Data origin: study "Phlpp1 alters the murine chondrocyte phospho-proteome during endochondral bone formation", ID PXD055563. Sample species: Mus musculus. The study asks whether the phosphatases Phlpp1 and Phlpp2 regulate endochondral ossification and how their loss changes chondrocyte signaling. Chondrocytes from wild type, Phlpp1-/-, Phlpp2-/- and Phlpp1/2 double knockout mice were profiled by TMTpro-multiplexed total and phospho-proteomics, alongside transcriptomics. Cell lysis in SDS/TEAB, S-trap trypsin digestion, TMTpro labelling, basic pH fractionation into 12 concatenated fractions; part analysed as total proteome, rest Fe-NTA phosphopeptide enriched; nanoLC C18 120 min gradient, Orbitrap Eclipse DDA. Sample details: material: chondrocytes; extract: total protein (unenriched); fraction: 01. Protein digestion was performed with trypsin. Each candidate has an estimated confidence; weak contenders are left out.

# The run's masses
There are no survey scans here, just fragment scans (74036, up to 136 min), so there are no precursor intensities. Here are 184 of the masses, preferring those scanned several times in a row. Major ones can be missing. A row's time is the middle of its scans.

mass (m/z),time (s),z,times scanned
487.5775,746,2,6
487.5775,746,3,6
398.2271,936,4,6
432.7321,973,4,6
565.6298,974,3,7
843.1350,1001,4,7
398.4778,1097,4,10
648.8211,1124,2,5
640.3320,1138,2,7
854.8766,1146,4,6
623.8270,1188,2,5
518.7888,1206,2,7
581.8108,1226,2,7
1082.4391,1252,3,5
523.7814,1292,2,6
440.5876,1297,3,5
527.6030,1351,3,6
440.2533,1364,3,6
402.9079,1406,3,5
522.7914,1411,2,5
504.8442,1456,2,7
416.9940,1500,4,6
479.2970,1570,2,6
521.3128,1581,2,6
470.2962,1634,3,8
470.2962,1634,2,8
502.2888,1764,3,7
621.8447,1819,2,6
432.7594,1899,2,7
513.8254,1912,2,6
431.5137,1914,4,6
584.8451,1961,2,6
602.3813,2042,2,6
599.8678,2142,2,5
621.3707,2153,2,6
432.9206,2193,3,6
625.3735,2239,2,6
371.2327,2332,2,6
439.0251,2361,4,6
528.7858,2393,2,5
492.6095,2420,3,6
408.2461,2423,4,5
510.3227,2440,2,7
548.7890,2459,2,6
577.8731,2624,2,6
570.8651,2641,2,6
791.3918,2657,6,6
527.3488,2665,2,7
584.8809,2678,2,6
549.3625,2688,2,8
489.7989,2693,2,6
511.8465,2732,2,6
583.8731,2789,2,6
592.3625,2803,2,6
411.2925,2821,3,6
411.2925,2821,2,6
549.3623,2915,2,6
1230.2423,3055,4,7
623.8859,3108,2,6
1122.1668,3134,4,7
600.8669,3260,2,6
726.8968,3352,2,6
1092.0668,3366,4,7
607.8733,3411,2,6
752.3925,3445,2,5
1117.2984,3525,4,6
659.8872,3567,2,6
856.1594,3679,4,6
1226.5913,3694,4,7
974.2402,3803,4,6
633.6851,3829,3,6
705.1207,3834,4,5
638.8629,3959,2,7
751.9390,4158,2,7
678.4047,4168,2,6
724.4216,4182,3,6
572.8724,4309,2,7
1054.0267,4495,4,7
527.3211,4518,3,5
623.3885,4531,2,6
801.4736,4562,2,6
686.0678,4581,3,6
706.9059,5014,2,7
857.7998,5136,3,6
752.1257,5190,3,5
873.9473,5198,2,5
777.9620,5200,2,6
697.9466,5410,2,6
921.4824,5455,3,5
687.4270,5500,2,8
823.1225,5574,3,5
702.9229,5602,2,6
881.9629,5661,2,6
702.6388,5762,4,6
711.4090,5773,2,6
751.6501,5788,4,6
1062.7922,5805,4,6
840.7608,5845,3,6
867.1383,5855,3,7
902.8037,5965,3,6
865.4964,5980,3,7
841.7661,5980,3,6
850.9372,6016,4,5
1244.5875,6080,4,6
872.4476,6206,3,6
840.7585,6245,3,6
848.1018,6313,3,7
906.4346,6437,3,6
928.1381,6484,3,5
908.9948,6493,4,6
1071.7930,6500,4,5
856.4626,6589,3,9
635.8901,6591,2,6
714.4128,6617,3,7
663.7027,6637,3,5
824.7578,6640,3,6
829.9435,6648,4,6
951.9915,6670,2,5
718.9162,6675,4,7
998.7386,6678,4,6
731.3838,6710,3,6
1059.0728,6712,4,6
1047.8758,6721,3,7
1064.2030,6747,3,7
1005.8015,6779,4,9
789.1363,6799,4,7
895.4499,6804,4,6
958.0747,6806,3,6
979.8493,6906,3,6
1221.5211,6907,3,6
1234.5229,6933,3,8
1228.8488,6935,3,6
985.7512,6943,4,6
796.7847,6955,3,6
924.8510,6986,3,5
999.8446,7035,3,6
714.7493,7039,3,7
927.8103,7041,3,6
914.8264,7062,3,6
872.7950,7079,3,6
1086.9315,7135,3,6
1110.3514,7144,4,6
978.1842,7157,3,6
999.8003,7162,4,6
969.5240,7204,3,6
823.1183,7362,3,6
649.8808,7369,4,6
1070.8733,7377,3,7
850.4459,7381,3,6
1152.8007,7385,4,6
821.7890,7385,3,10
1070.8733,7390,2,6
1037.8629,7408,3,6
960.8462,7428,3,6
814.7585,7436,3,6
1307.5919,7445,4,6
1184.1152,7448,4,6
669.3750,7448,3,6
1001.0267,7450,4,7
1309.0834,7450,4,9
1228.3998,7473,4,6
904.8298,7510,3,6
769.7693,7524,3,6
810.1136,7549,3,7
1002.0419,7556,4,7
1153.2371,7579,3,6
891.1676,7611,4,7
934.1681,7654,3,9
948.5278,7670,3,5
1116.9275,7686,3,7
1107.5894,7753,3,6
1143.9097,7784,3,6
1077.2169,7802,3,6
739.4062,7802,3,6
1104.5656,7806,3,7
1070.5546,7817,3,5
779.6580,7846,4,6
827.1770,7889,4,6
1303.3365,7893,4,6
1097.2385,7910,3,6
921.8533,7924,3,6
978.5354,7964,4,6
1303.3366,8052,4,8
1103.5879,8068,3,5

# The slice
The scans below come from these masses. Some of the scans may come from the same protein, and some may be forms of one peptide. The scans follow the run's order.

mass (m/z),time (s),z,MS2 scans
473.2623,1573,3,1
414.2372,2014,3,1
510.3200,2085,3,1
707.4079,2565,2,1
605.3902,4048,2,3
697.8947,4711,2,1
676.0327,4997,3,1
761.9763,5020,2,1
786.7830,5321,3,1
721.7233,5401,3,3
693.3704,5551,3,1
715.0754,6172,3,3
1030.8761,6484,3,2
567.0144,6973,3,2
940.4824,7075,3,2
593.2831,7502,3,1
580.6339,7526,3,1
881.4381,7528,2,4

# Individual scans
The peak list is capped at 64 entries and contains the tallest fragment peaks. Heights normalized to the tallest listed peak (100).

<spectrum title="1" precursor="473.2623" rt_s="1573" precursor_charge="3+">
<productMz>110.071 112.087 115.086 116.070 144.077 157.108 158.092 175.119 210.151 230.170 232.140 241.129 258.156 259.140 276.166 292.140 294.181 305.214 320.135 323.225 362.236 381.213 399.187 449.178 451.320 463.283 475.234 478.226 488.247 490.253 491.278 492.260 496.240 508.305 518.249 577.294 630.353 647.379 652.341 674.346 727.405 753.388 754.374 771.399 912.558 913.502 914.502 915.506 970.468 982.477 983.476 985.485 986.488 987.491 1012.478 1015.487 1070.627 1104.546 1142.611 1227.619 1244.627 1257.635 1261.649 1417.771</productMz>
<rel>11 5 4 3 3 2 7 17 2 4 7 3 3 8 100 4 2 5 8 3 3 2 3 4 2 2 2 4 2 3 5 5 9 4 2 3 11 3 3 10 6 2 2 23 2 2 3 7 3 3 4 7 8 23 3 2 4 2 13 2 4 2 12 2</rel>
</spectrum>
Call: [TMTpro]-GERPPVSDTR (prob. 0.99)
Source protein: Villin-like protein (Vill, Q91YD6)
Fragment ions: y2 276.166; y7 771.399; y1 175.119; b8 1142.611; b3-NH3 630.353; y6 674.346; internal-PPVSD 496.240; y2-NH3 259.140; y1-NH3 158.092; b4-NH3 727.405; imm. R-NH3 112.087; b2 491.278; intact tag 305.214; y4 478.226; b3 647.379; b1 362.236; y5 577.294; internal-PVSD 399.187; y2-H2O 258.156; internal-PPVS 381.213; prec 1417.771; y7-H2O 753.388; y1-H2O 157.108; y7-NH3 754.374; internal-PPV 294.181; a2 463.283

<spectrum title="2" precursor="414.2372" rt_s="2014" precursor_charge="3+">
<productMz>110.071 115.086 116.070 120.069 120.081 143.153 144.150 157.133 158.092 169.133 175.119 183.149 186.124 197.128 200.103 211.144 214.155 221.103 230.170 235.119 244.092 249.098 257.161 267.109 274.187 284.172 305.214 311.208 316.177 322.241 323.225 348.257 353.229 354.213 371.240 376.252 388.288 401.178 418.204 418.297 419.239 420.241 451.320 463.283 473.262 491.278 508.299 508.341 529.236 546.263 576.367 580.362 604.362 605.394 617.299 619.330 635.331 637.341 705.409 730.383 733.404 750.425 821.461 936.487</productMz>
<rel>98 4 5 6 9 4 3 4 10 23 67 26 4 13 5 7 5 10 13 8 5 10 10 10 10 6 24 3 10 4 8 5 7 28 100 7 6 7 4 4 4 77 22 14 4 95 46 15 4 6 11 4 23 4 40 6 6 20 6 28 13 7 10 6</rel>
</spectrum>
Call: [TMTpro]-N[Deamidated]AIEHPVR (prob. 0.99)
Source protein: Transmembrane 9 superfamily member 2 (Tm9sf2, P58021)
Fragment ions: y3 371.240; imm. H 110.071; b2 491.278; b1 420.241; y1 175.119; y4 508.299; y3-NH3 354.213; intact tag 305.214; internal-PV-CO 169.133; b3 604.362; y5 637.341; a2 463.283; b4 733.404; internal-PV 197.128; a3 576.367; y7 821.461; y1-NH3 158.092; y2-NH3 257.161; internal-EH 267.109; y2 274.187; internal-EH-H2O 249.098; internal-HP 235.119; y6 750.425; y3-H2O 353.229; a4 705.409; y5-H2O 619.330; y3++ 186.124

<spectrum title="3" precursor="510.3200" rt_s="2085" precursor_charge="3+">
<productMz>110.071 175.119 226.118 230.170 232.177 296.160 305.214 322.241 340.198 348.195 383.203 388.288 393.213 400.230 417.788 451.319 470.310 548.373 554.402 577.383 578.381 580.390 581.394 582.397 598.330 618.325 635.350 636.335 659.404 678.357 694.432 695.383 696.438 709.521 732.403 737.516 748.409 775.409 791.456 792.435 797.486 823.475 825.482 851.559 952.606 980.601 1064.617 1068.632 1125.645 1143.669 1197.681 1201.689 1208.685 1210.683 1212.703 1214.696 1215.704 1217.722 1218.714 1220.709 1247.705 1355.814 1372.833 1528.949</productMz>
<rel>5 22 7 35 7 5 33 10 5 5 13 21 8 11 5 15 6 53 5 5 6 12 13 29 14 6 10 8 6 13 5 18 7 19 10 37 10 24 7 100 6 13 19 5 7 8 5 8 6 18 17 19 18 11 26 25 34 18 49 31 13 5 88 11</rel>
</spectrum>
Call: [TMTpro]-K[TMTpro]PPPTPQR (prob. 0.99)
Source protein: Ras association (RalGDS/AF-6) and pleckstrin homology domains 1 (Raph1, F2Z3U3)
Fragment ions: y7 792.435; b1 737.516; intact tag 305.214; y7-NH3 775.409; y1 175.119; a1 709.521; y6 695.383; y5 598.330; y3-NH3 383.203; y6-NH3 678.357; y3 400.230; prec 1528.949; internal-PPPT 393.213; internal-PPPTPQ 618.325; internal-PPT 296.160; b2++ 417.788; y6++ 348.195

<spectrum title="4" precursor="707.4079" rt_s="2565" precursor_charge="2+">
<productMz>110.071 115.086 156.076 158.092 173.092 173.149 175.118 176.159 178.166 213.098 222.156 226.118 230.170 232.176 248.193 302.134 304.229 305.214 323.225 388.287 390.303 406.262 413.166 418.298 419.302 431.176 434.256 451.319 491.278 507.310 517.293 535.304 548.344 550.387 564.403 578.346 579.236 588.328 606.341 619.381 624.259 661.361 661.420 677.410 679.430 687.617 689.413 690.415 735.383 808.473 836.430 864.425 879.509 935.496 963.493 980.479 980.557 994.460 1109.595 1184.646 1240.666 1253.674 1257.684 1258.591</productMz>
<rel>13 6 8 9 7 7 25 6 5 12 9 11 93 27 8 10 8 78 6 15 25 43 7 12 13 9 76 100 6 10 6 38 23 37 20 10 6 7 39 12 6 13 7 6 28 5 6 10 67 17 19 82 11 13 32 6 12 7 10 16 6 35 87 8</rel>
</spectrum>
Call: [TMTpro]-ETAEDLK[TMTpro] (prob. 0.50); alternatively [TMTpro]-ETADELK[TMTpro] (prob. 0.20)
Fragment ions for the leading candidate: y1 451.319; intact tag 305.214; b1 434.256; b4 735.383; a1 406.262; b3 606.341; b2 535.304; b6 963.493; y3 679.430; y2 564.403; y4 808.473; a6 935.496; y6 980.557; y5 879.509; internal-TAE 302.134; a3 578.346; a2 507.310; y3-H2O 661.420; b3-H2O 588.328; b2-H2O 517.293

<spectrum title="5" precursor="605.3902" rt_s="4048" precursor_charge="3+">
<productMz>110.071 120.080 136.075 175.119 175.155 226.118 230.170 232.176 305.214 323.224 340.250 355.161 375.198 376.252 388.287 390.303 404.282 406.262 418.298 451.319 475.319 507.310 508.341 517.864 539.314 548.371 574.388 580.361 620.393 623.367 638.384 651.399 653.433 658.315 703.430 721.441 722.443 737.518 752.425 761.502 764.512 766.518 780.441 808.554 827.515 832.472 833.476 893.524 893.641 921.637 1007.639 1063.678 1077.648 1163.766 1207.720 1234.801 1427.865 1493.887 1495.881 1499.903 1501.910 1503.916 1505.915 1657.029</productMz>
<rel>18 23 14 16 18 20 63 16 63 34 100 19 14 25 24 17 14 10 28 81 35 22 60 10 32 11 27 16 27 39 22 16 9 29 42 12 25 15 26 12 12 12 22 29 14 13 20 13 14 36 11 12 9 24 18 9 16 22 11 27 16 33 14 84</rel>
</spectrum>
Call: [TMTpro]-K[TMTpro]ALIEAEK[TMTpro] (prob. 0.99)
Source protein: Erlin-2 (Erlin2, Q8BFZ9)
Fragment ions: y1 451.319; intact tag 305.214; b3 921.637; b2 808.554; b5 1163.766; y4 780.441; y2 580.361; y3 651.399; b1 737.518; a3 893.641; y5 893.524; b4++ 517.864; b6 1234.801; y7 1077.648

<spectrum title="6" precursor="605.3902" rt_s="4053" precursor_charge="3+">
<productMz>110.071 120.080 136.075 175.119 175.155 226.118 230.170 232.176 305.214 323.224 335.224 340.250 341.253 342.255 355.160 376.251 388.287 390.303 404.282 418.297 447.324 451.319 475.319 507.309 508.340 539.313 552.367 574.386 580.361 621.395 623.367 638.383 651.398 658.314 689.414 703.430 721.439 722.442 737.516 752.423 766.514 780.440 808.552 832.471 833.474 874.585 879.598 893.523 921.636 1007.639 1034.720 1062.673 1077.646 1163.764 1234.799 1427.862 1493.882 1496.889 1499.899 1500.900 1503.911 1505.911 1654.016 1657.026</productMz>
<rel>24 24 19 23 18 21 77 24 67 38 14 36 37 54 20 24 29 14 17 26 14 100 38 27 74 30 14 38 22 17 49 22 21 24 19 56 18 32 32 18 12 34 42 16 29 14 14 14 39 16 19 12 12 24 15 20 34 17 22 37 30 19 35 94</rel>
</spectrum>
Same precursor as scan 5 and at about the same time. The peaks in common include scan 5's b5, b6, y1, y2, y3, y4, y5 and y7.
Call: [TMTpro]-K[TMTpro]ALIEAEK[TMTpro] (prob. 0.99)
Source protein: Erlin-2 (Erlin2, Q8BFZ9)
Fragment ions: y1 451.319; intact tag 305.214; b2 808.552; b3 921.636; y4 780.440; b1 737.516; b5 1163.764; y2 580.361; y3 651.398; b4 1034.720; b6 1234.799; y5 893.523; y7 1077.646

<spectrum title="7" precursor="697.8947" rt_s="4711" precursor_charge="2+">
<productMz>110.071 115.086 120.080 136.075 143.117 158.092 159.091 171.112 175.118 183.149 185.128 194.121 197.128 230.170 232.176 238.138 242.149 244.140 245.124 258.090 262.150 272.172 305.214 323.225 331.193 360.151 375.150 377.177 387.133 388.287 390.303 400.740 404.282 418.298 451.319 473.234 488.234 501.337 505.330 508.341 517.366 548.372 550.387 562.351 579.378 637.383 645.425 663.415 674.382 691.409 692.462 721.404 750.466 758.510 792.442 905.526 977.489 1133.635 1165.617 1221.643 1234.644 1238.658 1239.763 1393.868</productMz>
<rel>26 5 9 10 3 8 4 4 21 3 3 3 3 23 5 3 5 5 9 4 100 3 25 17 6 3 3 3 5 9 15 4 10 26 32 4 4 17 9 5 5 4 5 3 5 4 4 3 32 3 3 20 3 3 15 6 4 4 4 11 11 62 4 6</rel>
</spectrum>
Call: [TMTpro]-LSTDAILDSR (prob. 0.99)
Source protein: Mitogen-activated protein kinase kinase kinase 4 (Map3k4, O08648)
Fragment ions: y2 262.150; y6 674.382; b1 418.298; intact tag 305.214; y1 175.118; b4 721.404; b5 792.442; a1 390.303; b2 505.330; y2-NH3 245.124; y1-NH3 158.092; b6 905.526; y2-H2O 244.140; b8 1133.635; y4-NH3 473.234; y9 977.489; internal-AI 185.128; internal-STDA 375.150; y3-NH3 360.151; y3 377.177
Further peaks fit a co-eluting peptide: [TMTpro]-IVQLEGK[TMTpro] (2+, m/z 697.95): y1 451.319; y2 508.341; b2 517.366; y3 637.383; b3 645.425; y4 750.466; b4 758.510

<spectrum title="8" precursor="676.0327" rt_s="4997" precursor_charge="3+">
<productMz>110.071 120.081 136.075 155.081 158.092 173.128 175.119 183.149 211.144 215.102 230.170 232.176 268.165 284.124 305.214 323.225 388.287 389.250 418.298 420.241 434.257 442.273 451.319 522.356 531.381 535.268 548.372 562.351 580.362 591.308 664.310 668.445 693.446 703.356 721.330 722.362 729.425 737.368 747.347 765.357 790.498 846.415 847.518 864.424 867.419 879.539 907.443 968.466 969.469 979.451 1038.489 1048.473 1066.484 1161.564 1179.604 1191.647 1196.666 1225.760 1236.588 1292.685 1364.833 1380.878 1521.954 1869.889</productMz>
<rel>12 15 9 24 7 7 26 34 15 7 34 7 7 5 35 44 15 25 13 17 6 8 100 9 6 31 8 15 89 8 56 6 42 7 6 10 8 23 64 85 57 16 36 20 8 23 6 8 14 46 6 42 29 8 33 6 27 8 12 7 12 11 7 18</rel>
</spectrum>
Call: [TMTpro]-DDETVDSLGPLEK[TMTpro] (prob. 0.99)
Source protein: Cell division cycle protein 23 homolog (Cdc23, Q8BGZ4)
Fragment ions: y1 451.319; y2 580.362; b4 765.357; b4-H2O 747.347; y4 790.498; b3 664.310; b6 979.451; y3 693.446; b7-H2O 1048.473; y5 847.518; intact tag 305.214; internal-PL-CO 183.149; b2 535.268; b7 1066.484; internal-GP 155.081; b5 864.424; b1 420.241; b5-H2O 846.415; y2-H2O 562.351; internal-PL 211.144; b9 1236.588; b8-H2O 1161.564; internal-VD 215.102; internal-LGP 268.165; a7 1038.489

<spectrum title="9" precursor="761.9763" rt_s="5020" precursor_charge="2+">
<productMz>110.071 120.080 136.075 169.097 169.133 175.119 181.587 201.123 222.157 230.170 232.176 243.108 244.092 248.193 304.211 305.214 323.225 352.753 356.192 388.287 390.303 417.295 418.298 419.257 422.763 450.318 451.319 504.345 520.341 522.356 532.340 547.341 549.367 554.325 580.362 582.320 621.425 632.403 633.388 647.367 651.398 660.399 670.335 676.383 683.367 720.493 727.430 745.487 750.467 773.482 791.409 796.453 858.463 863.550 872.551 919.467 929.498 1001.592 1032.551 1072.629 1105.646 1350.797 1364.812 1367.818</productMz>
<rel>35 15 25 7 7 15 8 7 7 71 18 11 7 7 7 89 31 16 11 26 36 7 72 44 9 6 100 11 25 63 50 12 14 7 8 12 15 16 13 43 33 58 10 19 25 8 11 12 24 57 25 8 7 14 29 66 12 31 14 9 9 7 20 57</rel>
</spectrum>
Call: [TMTpro]-LNQLVEAK[TMTpro] (prob. 0.99)
Source protein: Cell division cycle protein 23 homolog (Cdc23, Q8BGZ4)
Fragment ions: y1 451.319; intact tag 305.214; b1 418.298; y2 522.356; b3 660.399; b4 773.482; b2 532.340; a1 390.303; y3 651.398; b6 1001.592; b5 872.551; y4 750.467; a3 632.403; y5 863.550; y3-H2O 633.388; a4 745.487; internal-NQL 356.192; internal-NQ 243.108; a2 504.345; y7 1105.646; b7 1072.629

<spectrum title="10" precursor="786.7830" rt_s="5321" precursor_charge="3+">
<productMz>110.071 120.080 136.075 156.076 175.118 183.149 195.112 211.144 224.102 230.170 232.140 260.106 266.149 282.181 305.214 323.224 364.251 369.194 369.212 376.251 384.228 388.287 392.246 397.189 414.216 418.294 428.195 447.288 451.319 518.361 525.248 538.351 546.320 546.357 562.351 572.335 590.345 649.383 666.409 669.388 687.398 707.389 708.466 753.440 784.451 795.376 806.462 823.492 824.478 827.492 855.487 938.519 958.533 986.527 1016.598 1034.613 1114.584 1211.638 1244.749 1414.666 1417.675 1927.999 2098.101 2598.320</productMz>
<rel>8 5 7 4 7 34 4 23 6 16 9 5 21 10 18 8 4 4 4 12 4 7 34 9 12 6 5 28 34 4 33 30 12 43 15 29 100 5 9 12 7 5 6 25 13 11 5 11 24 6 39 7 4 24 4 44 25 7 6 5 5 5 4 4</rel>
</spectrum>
Call: [TMTpro]-SPTPPAMQPLPLASQSK[TMTpro] (prob. 0.99)
Source protein: Ras association (RalGDS/AF-6) and pleckstrin homology domains 1 (Raph1, F2Z3U3)
Fragment ions: b3 590.345; y7 1034.613; b6 855.487; internal-PL-CO 183.149; b1 392.246; y1 451.319; internal-PPAMQ 525.248; y2 538.351; b3-H2O 572.335; y4 753.440; b8 1114.584; b7 986.527; y5 824.478; internal-PL 211.144; internal-PPA 266.149; intact tag 305.214; a3 562.351; b5 784.451; b4-H2O 669.388; internal-PLA 282.181; y3 666.409; internal-PPAM 397.189; b4 687.398; b9 1211.638; a6 827.492; y9 1244.749; internal-PAMQ 428.195; y5-H2O 806.462; internal-MQ 260.106; y3-NH3 649.383; internal-PLAS 369.212; internal-PP 195.112; a1 364.251; a7 958.533; y7-H2O 1016.598

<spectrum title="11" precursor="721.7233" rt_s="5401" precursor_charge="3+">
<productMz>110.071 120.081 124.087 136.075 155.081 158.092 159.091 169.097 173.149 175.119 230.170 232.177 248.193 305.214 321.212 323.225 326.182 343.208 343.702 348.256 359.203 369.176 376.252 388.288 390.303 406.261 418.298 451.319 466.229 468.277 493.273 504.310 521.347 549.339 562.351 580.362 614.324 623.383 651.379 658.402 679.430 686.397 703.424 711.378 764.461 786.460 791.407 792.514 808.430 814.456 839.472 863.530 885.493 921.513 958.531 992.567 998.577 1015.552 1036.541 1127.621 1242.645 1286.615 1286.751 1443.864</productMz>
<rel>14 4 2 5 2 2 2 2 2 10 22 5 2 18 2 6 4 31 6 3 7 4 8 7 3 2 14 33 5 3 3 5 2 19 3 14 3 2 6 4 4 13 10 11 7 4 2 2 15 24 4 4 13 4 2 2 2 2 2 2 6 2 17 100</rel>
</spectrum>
Call: [TMTpro]-LMHQALEDLPPGVDPAR (prob. 0.99)
Source protein: Villin-like protein (Vill, Q91YD6)
Fragment ions: y3 343.208; b4 814.456; b2 549.339; intact tag 305.214; y8 808.430; imm. H 110.071; b1 418.298; b5 885.493; b3 686.397; y7 711.378; y1 175.119; b3++ 343.702; b8 1242.645; internal-PPGVD 466.229; y9 921.513; a4 786.460; internal-PGVD 369.176; a3 658.402; y3-NH3 326.182; a1 390.303; y6 614.324; y1-NH3 158.092; a2 521.347; b6 998.577; y10 1036.541; y8-NH3 791.407; b7 1127.621

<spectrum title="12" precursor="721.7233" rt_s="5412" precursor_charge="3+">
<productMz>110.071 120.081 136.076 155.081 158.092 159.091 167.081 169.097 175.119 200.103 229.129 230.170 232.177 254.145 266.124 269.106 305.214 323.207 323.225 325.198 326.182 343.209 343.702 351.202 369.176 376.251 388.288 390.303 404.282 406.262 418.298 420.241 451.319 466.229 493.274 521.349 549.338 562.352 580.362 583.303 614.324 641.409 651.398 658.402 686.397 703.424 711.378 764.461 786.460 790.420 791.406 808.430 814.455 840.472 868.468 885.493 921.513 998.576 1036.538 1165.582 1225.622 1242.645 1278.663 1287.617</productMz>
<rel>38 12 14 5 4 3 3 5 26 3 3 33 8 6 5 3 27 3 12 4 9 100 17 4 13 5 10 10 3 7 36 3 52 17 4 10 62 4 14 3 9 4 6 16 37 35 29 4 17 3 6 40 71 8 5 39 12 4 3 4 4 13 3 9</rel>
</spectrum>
Same precursor as scan 11 and at about the same time. Recurring here: that scan's b8, y1, y3, y6, y7, y8, y9 and y10.
Call: [TMTpro]-LMHQALEDLPPGVDPAR (prob. 0.99)
Source protein: Villin-like protein (Vill, Q91YD6)
Fragment ions: y3 343.209; b4 814.455; b2 549.338; y8 808.430; b5 885.493; imm. H 110.071; b3 686.397; b1 418.298; y7 711.378; intact tag 305.214; y1 175.119; internal-PPGVD 466.229; b3++ 343.702; a4 786.460; a3 658.402; b8 1242.645; internal-PGVD 369.176; y9 921.513; a1 390.303; y3-NH3 326.182; y6 614.324; y8-NH3 791.406; internal-HQ 266.124; internal-PG 155.081; internal-PA 169.097; b5-NH3 868.468; internal-PPGV 351.202; y11 1165.582; y3-H2O 325.198; y1-NH3 158.092; b6 998.576; b8-NH3 1225.622; internal-MH 269.106; internal-QA 200.103; y12 1278.663; y10 1036.538; y2-NH3 229.129; y8-H2O 790.420

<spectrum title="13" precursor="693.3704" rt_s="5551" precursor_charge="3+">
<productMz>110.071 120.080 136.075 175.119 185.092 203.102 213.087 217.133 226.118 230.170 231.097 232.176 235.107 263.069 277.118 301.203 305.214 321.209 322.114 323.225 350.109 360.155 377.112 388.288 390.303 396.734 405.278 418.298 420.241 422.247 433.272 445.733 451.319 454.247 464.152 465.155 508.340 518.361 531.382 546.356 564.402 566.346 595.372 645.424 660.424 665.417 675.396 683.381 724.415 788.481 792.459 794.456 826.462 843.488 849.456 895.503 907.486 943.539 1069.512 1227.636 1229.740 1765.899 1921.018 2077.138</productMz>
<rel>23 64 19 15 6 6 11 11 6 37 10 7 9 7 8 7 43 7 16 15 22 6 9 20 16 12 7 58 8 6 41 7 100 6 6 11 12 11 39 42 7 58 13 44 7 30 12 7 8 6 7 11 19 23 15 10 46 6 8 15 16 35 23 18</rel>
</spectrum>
Call: [TMTpro]-ILNM[Oxidation]DFETEVDK[TMTpro] (prob. 0.99)
Source protein: Probable ATP-dependent RNA helicase DDX47 (Ddx47, Q9CWX9)
Fragment ions: y1 451.319; imm. F 120.080; y2 566.346; b1 418.298; b5 907.486; b3 645.424; intact tag 305.214; b2 531.382; y3 665.417; b5-CH4SO 843.488; a1 390.303; y4 794.456; y5 895.503; internal-NM[Oxidation]D 377.112; b4 792.459

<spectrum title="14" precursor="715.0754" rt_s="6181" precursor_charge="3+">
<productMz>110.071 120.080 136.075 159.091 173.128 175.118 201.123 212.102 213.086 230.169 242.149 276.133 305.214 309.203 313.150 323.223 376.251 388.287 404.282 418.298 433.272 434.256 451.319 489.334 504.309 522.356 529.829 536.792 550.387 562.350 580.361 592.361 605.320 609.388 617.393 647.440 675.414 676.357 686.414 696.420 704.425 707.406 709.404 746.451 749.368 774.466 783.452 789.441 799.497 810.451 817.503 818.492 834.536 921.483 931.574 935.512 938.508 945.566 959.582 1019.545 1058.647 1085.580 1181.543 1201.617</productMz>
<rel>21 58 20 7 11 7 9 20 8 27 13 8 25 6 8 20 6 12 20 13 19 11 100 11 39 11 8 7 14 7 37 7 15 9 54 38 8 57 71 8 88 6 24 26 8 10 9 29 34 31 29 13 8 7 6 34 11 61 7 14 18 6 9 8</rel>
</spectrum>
Call: [TMTpro]-QALSLQLFQTEEK[TMTpro] (prob. 0.90)
Source protein: Zinc finger CCCH-type with G patch domain-containing protein (Zgpat, Q8VDM1)
Fragment ions: y1 451.319; b4 704.425; b4-H2O 686.414; b6 945.566; imm. F 120.080; b3 617.393; b2 504.309; y2 580.361; b5-H2O 799.497; y4 810.451; b5 817.503; intact tag 305.214; y3 709.404; b1 433.272; b7 1058.647; internal-LQ 242.149; y5 938.508; internal-LS-CO 173.128; internal-LS 201.123; internal-FQ 276.133; y2-H2O 562.350; y5-NH3 921.483; y6 1085.580

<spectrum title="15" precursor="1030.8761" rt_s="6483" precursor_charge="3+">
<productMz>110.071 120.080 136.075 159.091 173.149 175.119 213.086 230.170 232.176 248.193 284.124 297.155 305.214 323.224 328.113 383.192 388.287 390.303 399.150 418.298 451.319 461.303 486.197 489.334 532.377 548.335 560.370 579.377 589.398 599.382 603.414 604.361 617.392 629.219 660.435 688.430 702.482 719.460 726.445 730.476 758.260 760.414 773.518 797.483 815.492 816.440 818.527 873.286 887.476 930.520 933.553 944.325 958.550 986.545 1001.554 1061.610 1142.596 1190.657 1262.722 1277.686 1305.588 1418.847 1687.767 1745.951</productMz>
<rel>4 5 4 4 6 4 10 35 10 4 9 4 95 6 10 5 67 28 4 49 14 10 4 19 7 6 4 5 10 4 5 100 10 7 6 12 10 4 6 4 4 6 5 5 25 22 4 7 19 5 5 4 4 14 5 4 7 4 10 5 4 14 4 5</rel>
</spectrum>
Call: [TMTpro]-LLSTVDQESPAQEDAEYLAFQK[TMTpro] (prob. 0.99)
Source protein: Zinc finger CCCH-type with G patch domain-containing protein (Zgpat, Q8VDM1)
Fragment ions: intact tag 305.214; b1 418.298; a1 390.303; y1 451.319; y3 726.445; b9 1277.686; imm. F 120.080; b6 933.553; y4 797.483; y2 579.377; b5 818.527; b8 1190.657; b4 719.460; b7 1061.610; imm. Y 136.075

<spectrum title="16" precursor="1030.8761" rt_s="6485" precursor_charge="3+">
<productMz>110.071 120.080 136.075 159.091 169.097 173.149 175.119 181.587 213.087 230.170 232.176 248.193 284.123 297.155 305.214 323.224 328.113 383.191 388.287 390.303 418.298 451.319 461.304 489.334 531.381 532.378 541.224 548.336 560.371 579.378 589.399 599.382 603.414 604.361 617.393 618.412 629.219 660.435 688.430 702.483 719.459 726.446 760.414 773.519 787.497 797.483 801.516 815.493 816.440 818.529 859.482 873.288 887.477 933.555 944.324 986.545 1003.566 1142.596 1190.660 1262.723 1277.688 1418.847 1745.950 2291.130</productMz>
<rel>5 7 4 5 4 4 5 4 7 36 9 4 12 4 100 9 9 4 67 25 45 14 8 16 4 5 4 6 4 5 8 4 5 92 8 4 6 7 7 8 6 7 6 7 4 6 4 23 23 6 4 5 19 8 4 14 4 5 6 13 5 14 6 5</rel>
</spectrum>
Same precursor as scan 15 and at about the same time. Recurring here: that scan's b5, b6, b8, b9, y1, y2, y3 and y4.
Call: [TMTpro]-LLSTVDQESPAQEDAEYLAFQK[TMTpro] (prob. 0.99)
Source protein: Zinc finger CCCH-type with G patch domain-containing protein (Zgpat, Q8VDM1)
Fragment ions: intact tag 305.214; b1 418.298; a1 390.303; y1 451.319; b6 933.555; y3 726.446; imm. F 120.080; y4 797.483; b8 1190.660; b4 719.459; b5 818.529; b9 1277.688; y2 579.378; imm. Y 136.075; b3 618.412; b2 531.381

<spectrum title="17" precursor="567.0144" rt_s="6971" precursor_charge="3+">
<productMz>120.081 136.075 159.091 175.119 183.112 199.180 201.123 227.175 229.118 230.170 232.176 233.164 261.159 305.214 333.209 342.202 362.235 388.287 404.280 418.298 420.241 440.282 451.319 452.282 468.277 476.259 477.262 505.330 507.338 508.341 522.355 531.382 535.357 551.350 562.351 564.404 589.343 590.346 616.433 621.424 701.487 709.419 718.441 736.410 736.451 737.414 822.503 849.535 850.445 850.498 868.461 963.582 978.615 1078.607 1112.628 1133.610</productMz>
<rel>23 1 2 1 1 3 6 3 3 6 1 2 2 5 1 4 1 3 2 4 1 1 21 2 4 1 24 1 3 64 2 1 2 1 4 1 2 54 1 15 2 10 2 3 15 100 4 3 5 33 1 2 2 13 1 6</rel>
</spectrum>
Call: [TMTpro]-GDIFLLDLGK[TMTpro] (prob. 0.99)
Source protein: Villin-like protein (Vill, Q91YD6)
Fragment ions: b4 737.414; y2 508.341; b3 590.346; b5 850.498; b2 477.262; imm. F 120.081; y1 451.319; y3 621.424; y4 736.451; b7 1078.607; a4 709.419; internal-DI-CO 201.123; intact tag 305.214; internal-LLD 342.202; a5 822.503; a3 562.351; internal-DI 229.118; y5 849.535; internal-LL-CO 199.180; internal-LL 227.175; y4-H2O 718.441; b6 963.582; internal-IF 261.159; internal-IF-CO 233.164; b1 362.235

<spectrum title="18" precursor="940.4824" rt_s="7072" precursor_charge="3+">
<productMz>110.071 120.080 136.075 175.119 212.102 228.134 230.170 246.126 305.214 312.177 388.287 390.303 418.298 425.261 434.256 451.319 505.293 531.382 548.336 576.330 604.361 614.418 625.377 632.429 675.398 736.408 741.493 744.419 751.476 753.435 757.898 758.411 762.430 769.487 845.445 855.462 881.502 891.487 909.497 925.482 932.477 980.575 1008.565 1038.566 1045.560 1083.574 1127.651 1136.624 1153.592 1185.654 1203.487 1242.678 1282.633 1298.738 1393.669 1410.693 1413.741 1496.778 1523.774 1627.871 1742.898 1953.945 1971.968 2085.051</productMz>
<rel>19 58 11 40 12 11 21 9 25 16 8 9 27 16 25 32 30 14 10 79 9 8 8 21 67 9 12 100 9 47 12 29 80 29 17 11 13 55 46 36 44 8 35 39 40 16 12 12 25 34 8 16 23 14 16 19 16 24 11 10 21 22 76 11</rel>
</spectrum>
Call: [TMTpro]-EAAVSFVQC[Carbamidomethyl]LQEDLGDQTVLHR (prob. 0.99)
Source protein: Villin-like protein (Vill, Q91YD6)
Fragment ions: b5-H2O 744.419; b5 762.430; b3 576.330; b4 675.398; imm. F 120.080; b6-H2O 891.487; y6 753.435; b6 909.497; y1 175.119; y9 1038.566; y8 925.482; b7 1008.565; b2 505.293; y10 1153.592; intact tag 305.214; b1 434.256; y11 1282.633; y12 1410.693; imm. H 110.071; y12-NH3 1393.669; y3 425.261; y2 312.177; a6 881.502; b8 1136.624; y13 1523.774; internal-VQ 228.134; a3 548.336; y6-NH3 736.408; y5 625.377; a7 980.575

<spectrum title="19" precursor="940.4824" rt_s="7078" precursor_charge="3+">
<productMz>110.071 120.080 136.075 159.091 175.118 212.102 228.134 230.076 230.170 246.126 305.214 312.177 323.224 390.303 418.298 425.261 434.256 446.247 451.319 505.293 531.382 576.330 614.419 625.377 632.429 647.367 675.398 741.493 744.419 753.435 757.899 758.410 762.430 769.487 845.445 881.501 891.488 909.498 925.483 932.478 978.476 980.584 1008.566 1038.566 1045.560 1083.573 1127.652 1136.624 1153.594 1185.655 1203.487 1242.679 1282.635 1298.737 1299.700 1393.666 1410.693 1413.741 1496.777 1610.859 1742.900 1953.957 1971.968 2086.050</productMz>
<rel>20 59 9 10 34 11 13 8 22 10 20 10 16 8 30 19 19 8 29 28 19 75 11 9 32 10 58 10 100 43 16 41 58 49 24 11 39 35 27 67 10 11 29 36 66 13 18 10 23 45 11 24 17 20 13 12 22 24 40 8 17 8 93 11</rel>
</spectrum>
The same precursor as scan 18 and at about the same time. The peaks in common include scan 18's y3, y5, y6, y8, y9, y10, y11 and y12.
Call: [TMTpro]-EAAVSFVQC[Carbamidomethyl]LQEDLGDQTVLHR (prob. 0.99)
Source protein: Villin-like protein (Vill, Q91YD6)
Fragment ions: b5-H2O 744.419; b3 576.330; imm. F 120.080; b4 675.398; b5 762.430; y6 753.435; b6-H2O 891.488; y9 1038.566; b6 909.498; y1 175.118; b7 1008.566; b2 505.293; y8 925.483; y10 1153.594; y12 1410.693; intact tag 305.214; imm. H 110.071; y3 425.261; b1 434.256; y11 1282.635; internal-VQ 228.134; y12-NH3 1393.666; a6 881.501; y2 312.177; b8 1136.624; y5 625.377

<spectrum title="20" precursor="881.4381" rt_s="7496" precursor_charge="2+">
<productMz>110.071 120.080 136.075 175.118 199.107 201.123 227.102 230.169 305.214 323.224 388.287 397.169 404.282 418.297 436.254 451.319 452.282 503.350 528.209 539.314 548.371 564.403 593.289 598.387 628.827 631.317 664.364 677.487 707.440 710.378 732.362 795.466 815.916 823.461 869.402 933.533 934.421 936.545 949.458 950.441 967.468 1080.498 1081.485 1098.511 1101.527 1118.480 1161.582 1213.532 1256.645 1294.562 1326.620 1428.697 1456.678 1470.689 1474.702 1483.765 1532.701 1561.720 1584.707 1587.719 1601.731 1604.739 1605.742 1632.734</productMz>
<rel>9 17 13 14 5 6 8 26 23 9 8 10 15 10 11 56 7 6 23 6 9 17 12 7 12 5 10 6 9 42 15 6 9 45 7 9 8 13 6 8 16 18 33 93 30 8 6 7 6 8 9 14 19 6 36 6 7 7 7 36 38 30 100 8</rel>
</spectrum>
Call: no confident match

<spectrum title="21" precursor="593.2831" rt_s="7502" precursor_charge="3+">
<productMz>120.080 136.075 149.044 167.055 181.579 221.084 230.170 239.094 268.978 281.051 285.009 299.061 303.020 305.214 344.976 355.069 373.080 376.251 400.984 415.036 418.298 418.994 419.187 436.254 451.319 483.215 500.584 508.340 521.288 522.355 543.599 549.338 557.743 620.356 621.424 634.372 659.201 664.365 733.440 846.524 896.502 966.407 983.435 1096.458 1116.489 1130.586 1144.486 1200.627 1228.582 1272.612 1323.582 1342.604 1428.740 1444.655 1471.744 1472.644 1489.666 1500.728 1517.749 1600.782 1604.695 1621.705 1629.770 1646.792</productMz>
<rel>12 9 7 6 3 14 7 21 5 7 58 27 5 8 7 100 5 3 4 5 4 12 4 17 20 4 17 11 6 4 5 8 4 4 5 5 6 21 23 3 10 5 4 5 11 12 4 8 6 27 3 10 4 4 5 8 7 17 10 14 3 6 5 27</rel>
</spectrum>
Call: [TMTpro]-MLDQTLLDLNEM, carrying a calcium ion in place of two protons (+37.947 Da) at an undetermined site (prob. 0.40)
Source protein: Tropomyosin 3, related sequence 7 (Tpm3-rs7, D3Z2H9), if the peptide is right
Fragment ions: b8 1272.612; b3 664.365; b1 436.254; b2 549.338; intact tag 305.214; y5 659.201; y9-H2O 1096.458

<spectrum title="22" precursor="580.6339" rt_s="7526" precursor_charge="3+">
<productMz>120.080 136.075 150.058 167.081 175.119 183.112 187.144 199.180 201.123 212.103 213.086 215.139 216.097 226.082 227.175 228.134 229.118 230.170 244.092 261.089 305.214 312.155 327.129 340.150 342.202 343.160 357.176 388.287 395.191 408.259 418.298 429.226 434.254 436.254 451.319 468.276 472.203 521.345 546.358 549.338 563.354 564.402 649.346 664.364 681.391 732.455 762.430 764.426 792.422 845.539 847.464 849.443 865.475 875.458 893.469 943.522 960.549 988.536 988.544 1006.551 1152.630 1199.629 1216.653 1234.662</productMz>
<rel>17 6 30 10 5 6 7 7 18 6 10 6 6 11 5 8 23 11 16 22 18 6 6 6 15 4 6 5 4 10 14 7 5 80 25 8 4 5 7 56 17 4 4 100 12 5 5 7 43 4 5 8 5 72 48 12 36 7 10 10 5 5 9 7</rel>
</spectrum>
Call: [TMTpro]-MLDQTLLDLNEM (prob. 0.99)
Source protein: Tropomyosin 3, related sequence 7 (Tpm3-rs7, D3Z2H9)
Fragment ions: b3 664.364; b1 436.254; b5-H2O 875.458; b2 549.338; b5 893.469; b4 792.422; y1 150.058; internal-LD 229.118; y2-H2O 261.089; internal-LD-CO 201.123; intact tag 305.214; internal-DQ 244.092; internal-LLD 342.202; b6-H2O 988.544; a1 408.259; b6 1006.551; b8-H2O 1216.653; internal-LN 228.134; internal-LL-CO 199.180; internal-TL-CO 187.144; b8 1234.662; a4 764.426; internal-DQ-CO 216.097; internal-LDQ 357.176; internal-TL 215.139; a5 865.475; internal-LL 227.175; a2 521.345; internal-DLN 343.160; internal-DLNE 472.203

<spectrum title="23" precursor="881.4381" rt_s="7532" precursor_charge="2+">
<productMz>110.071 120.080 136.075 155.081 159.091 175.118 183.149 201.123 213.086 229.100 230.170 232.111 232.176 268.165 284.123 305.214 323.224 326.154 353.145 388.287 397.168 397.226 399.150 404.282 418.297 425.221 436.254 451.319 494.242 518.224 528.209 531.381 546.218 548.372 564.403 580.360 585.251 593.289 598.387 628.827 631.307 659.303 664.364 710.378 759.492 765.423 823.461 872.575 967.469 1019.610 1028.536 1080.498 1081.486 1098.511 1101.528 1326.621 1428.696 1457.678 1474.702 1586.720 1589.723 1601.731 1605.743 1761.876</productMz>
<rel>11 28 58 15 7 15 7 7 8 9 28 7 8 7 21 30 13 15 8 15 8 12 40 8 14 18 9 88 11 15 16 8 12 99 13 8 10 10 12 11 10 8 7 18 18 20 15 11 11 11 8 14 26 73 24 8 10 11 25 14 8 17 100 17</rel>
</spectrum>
Call: no reliable match

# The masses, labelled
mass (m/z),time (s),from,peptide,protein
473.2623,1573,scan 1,[TMTpro]-GERPPVSDTR,Vill
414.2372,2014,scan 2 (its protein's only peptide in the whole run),[TMTpro]-N[Deamidated]AIEHPVR,Tm9sf2 (rests on one peptide)
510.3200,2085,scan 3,[TMTpro]-K[TMTpro]PPPTPQR,Raph1
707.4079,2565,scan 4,[TMTpro]-ETAEDLK[TMTpro] (uncertain),-
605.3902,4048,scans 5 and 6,[TMTpro]-K[TMTpro]ALIEAEK[TMTpro],Erlin2
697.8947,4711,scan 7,[TMTpro]-LSTDAILDSR,Map3k4
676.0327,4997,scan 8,[TMTpro]-DDETVDSLGPLEK[TMTpro],Cdc23
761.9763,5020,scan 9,[TMTpro]-LNQLVEAK[TMTpro],Cdc23
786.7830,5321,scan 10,[TMTpro]-SPTPPAMQPLPLASQSK[TMTpro],Raph1
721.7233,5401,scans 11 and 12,[TMTpro]-LMHQALEDLPPGVDPAR,Vill
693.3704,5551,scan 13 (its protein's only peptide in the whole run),[TMTpro]-ILNM[Oxidation]DFETEVDK[TMTpro],Ddx47 (rests on one peptide)
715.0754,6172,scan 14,[TMTpro]-QALSLQLFQTEEK[TMTpro],Zgpat
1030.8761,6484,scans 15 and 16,[TMTpro]-LLSTVDQESPAQEDAEYLAFQK[TMTpro],Zgpat
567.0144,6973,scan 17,[TMTpro]-GDIFLLDLGK[TMTpro],Vill
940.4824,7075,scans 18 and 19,[TMTpro]-EAAVSFVQC[Carbamidomethyl]LQEDLGDQTVLHR,Vill
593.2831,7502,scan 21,"[TMTpro]-MLDQTLLDLNEM, carrying a calcium ion in place of two protons (+37.947 Da) at an undetermined site (only a guess)","Tpm3-rs7, if the peptide is right"
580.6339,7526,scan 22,[TMTpro]-MLDQTLLDLNEM,Tpm3-rs7
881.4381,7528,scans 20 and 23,unlabelled,-

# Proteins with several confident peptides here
- Scans 1, 11, 12, 17, 18 and 19: 4 peptides of Villin-like protein (Vill, Q91YD6). These scans cover residues 76-97, 163-172, 500-509 and 804-820 of its 859 residues.
- Scans 3 and 10: 2 peptides of Ras association (RalGDS/AF-6) and pleckstrin homology domains 1 (Raph1, F2Z3U3). These scans cover residues 687-703 and 985-992 of its 1266 residues.
- Scans 8 and 9: 2 peptides of Cell division cycle protein 23 homolog (Cdc23, Q8BGZ4). These scans cover residues 131-143 and 446-453 of its 597 residues.
- Scans 14, 15 and 16: 2 peptides of Zinc finger CCCH-type with G patch domain-containing protein (Zgpat, Q8VDM1). These scans cover residues 62-83 and 433-445 of its 511 residues.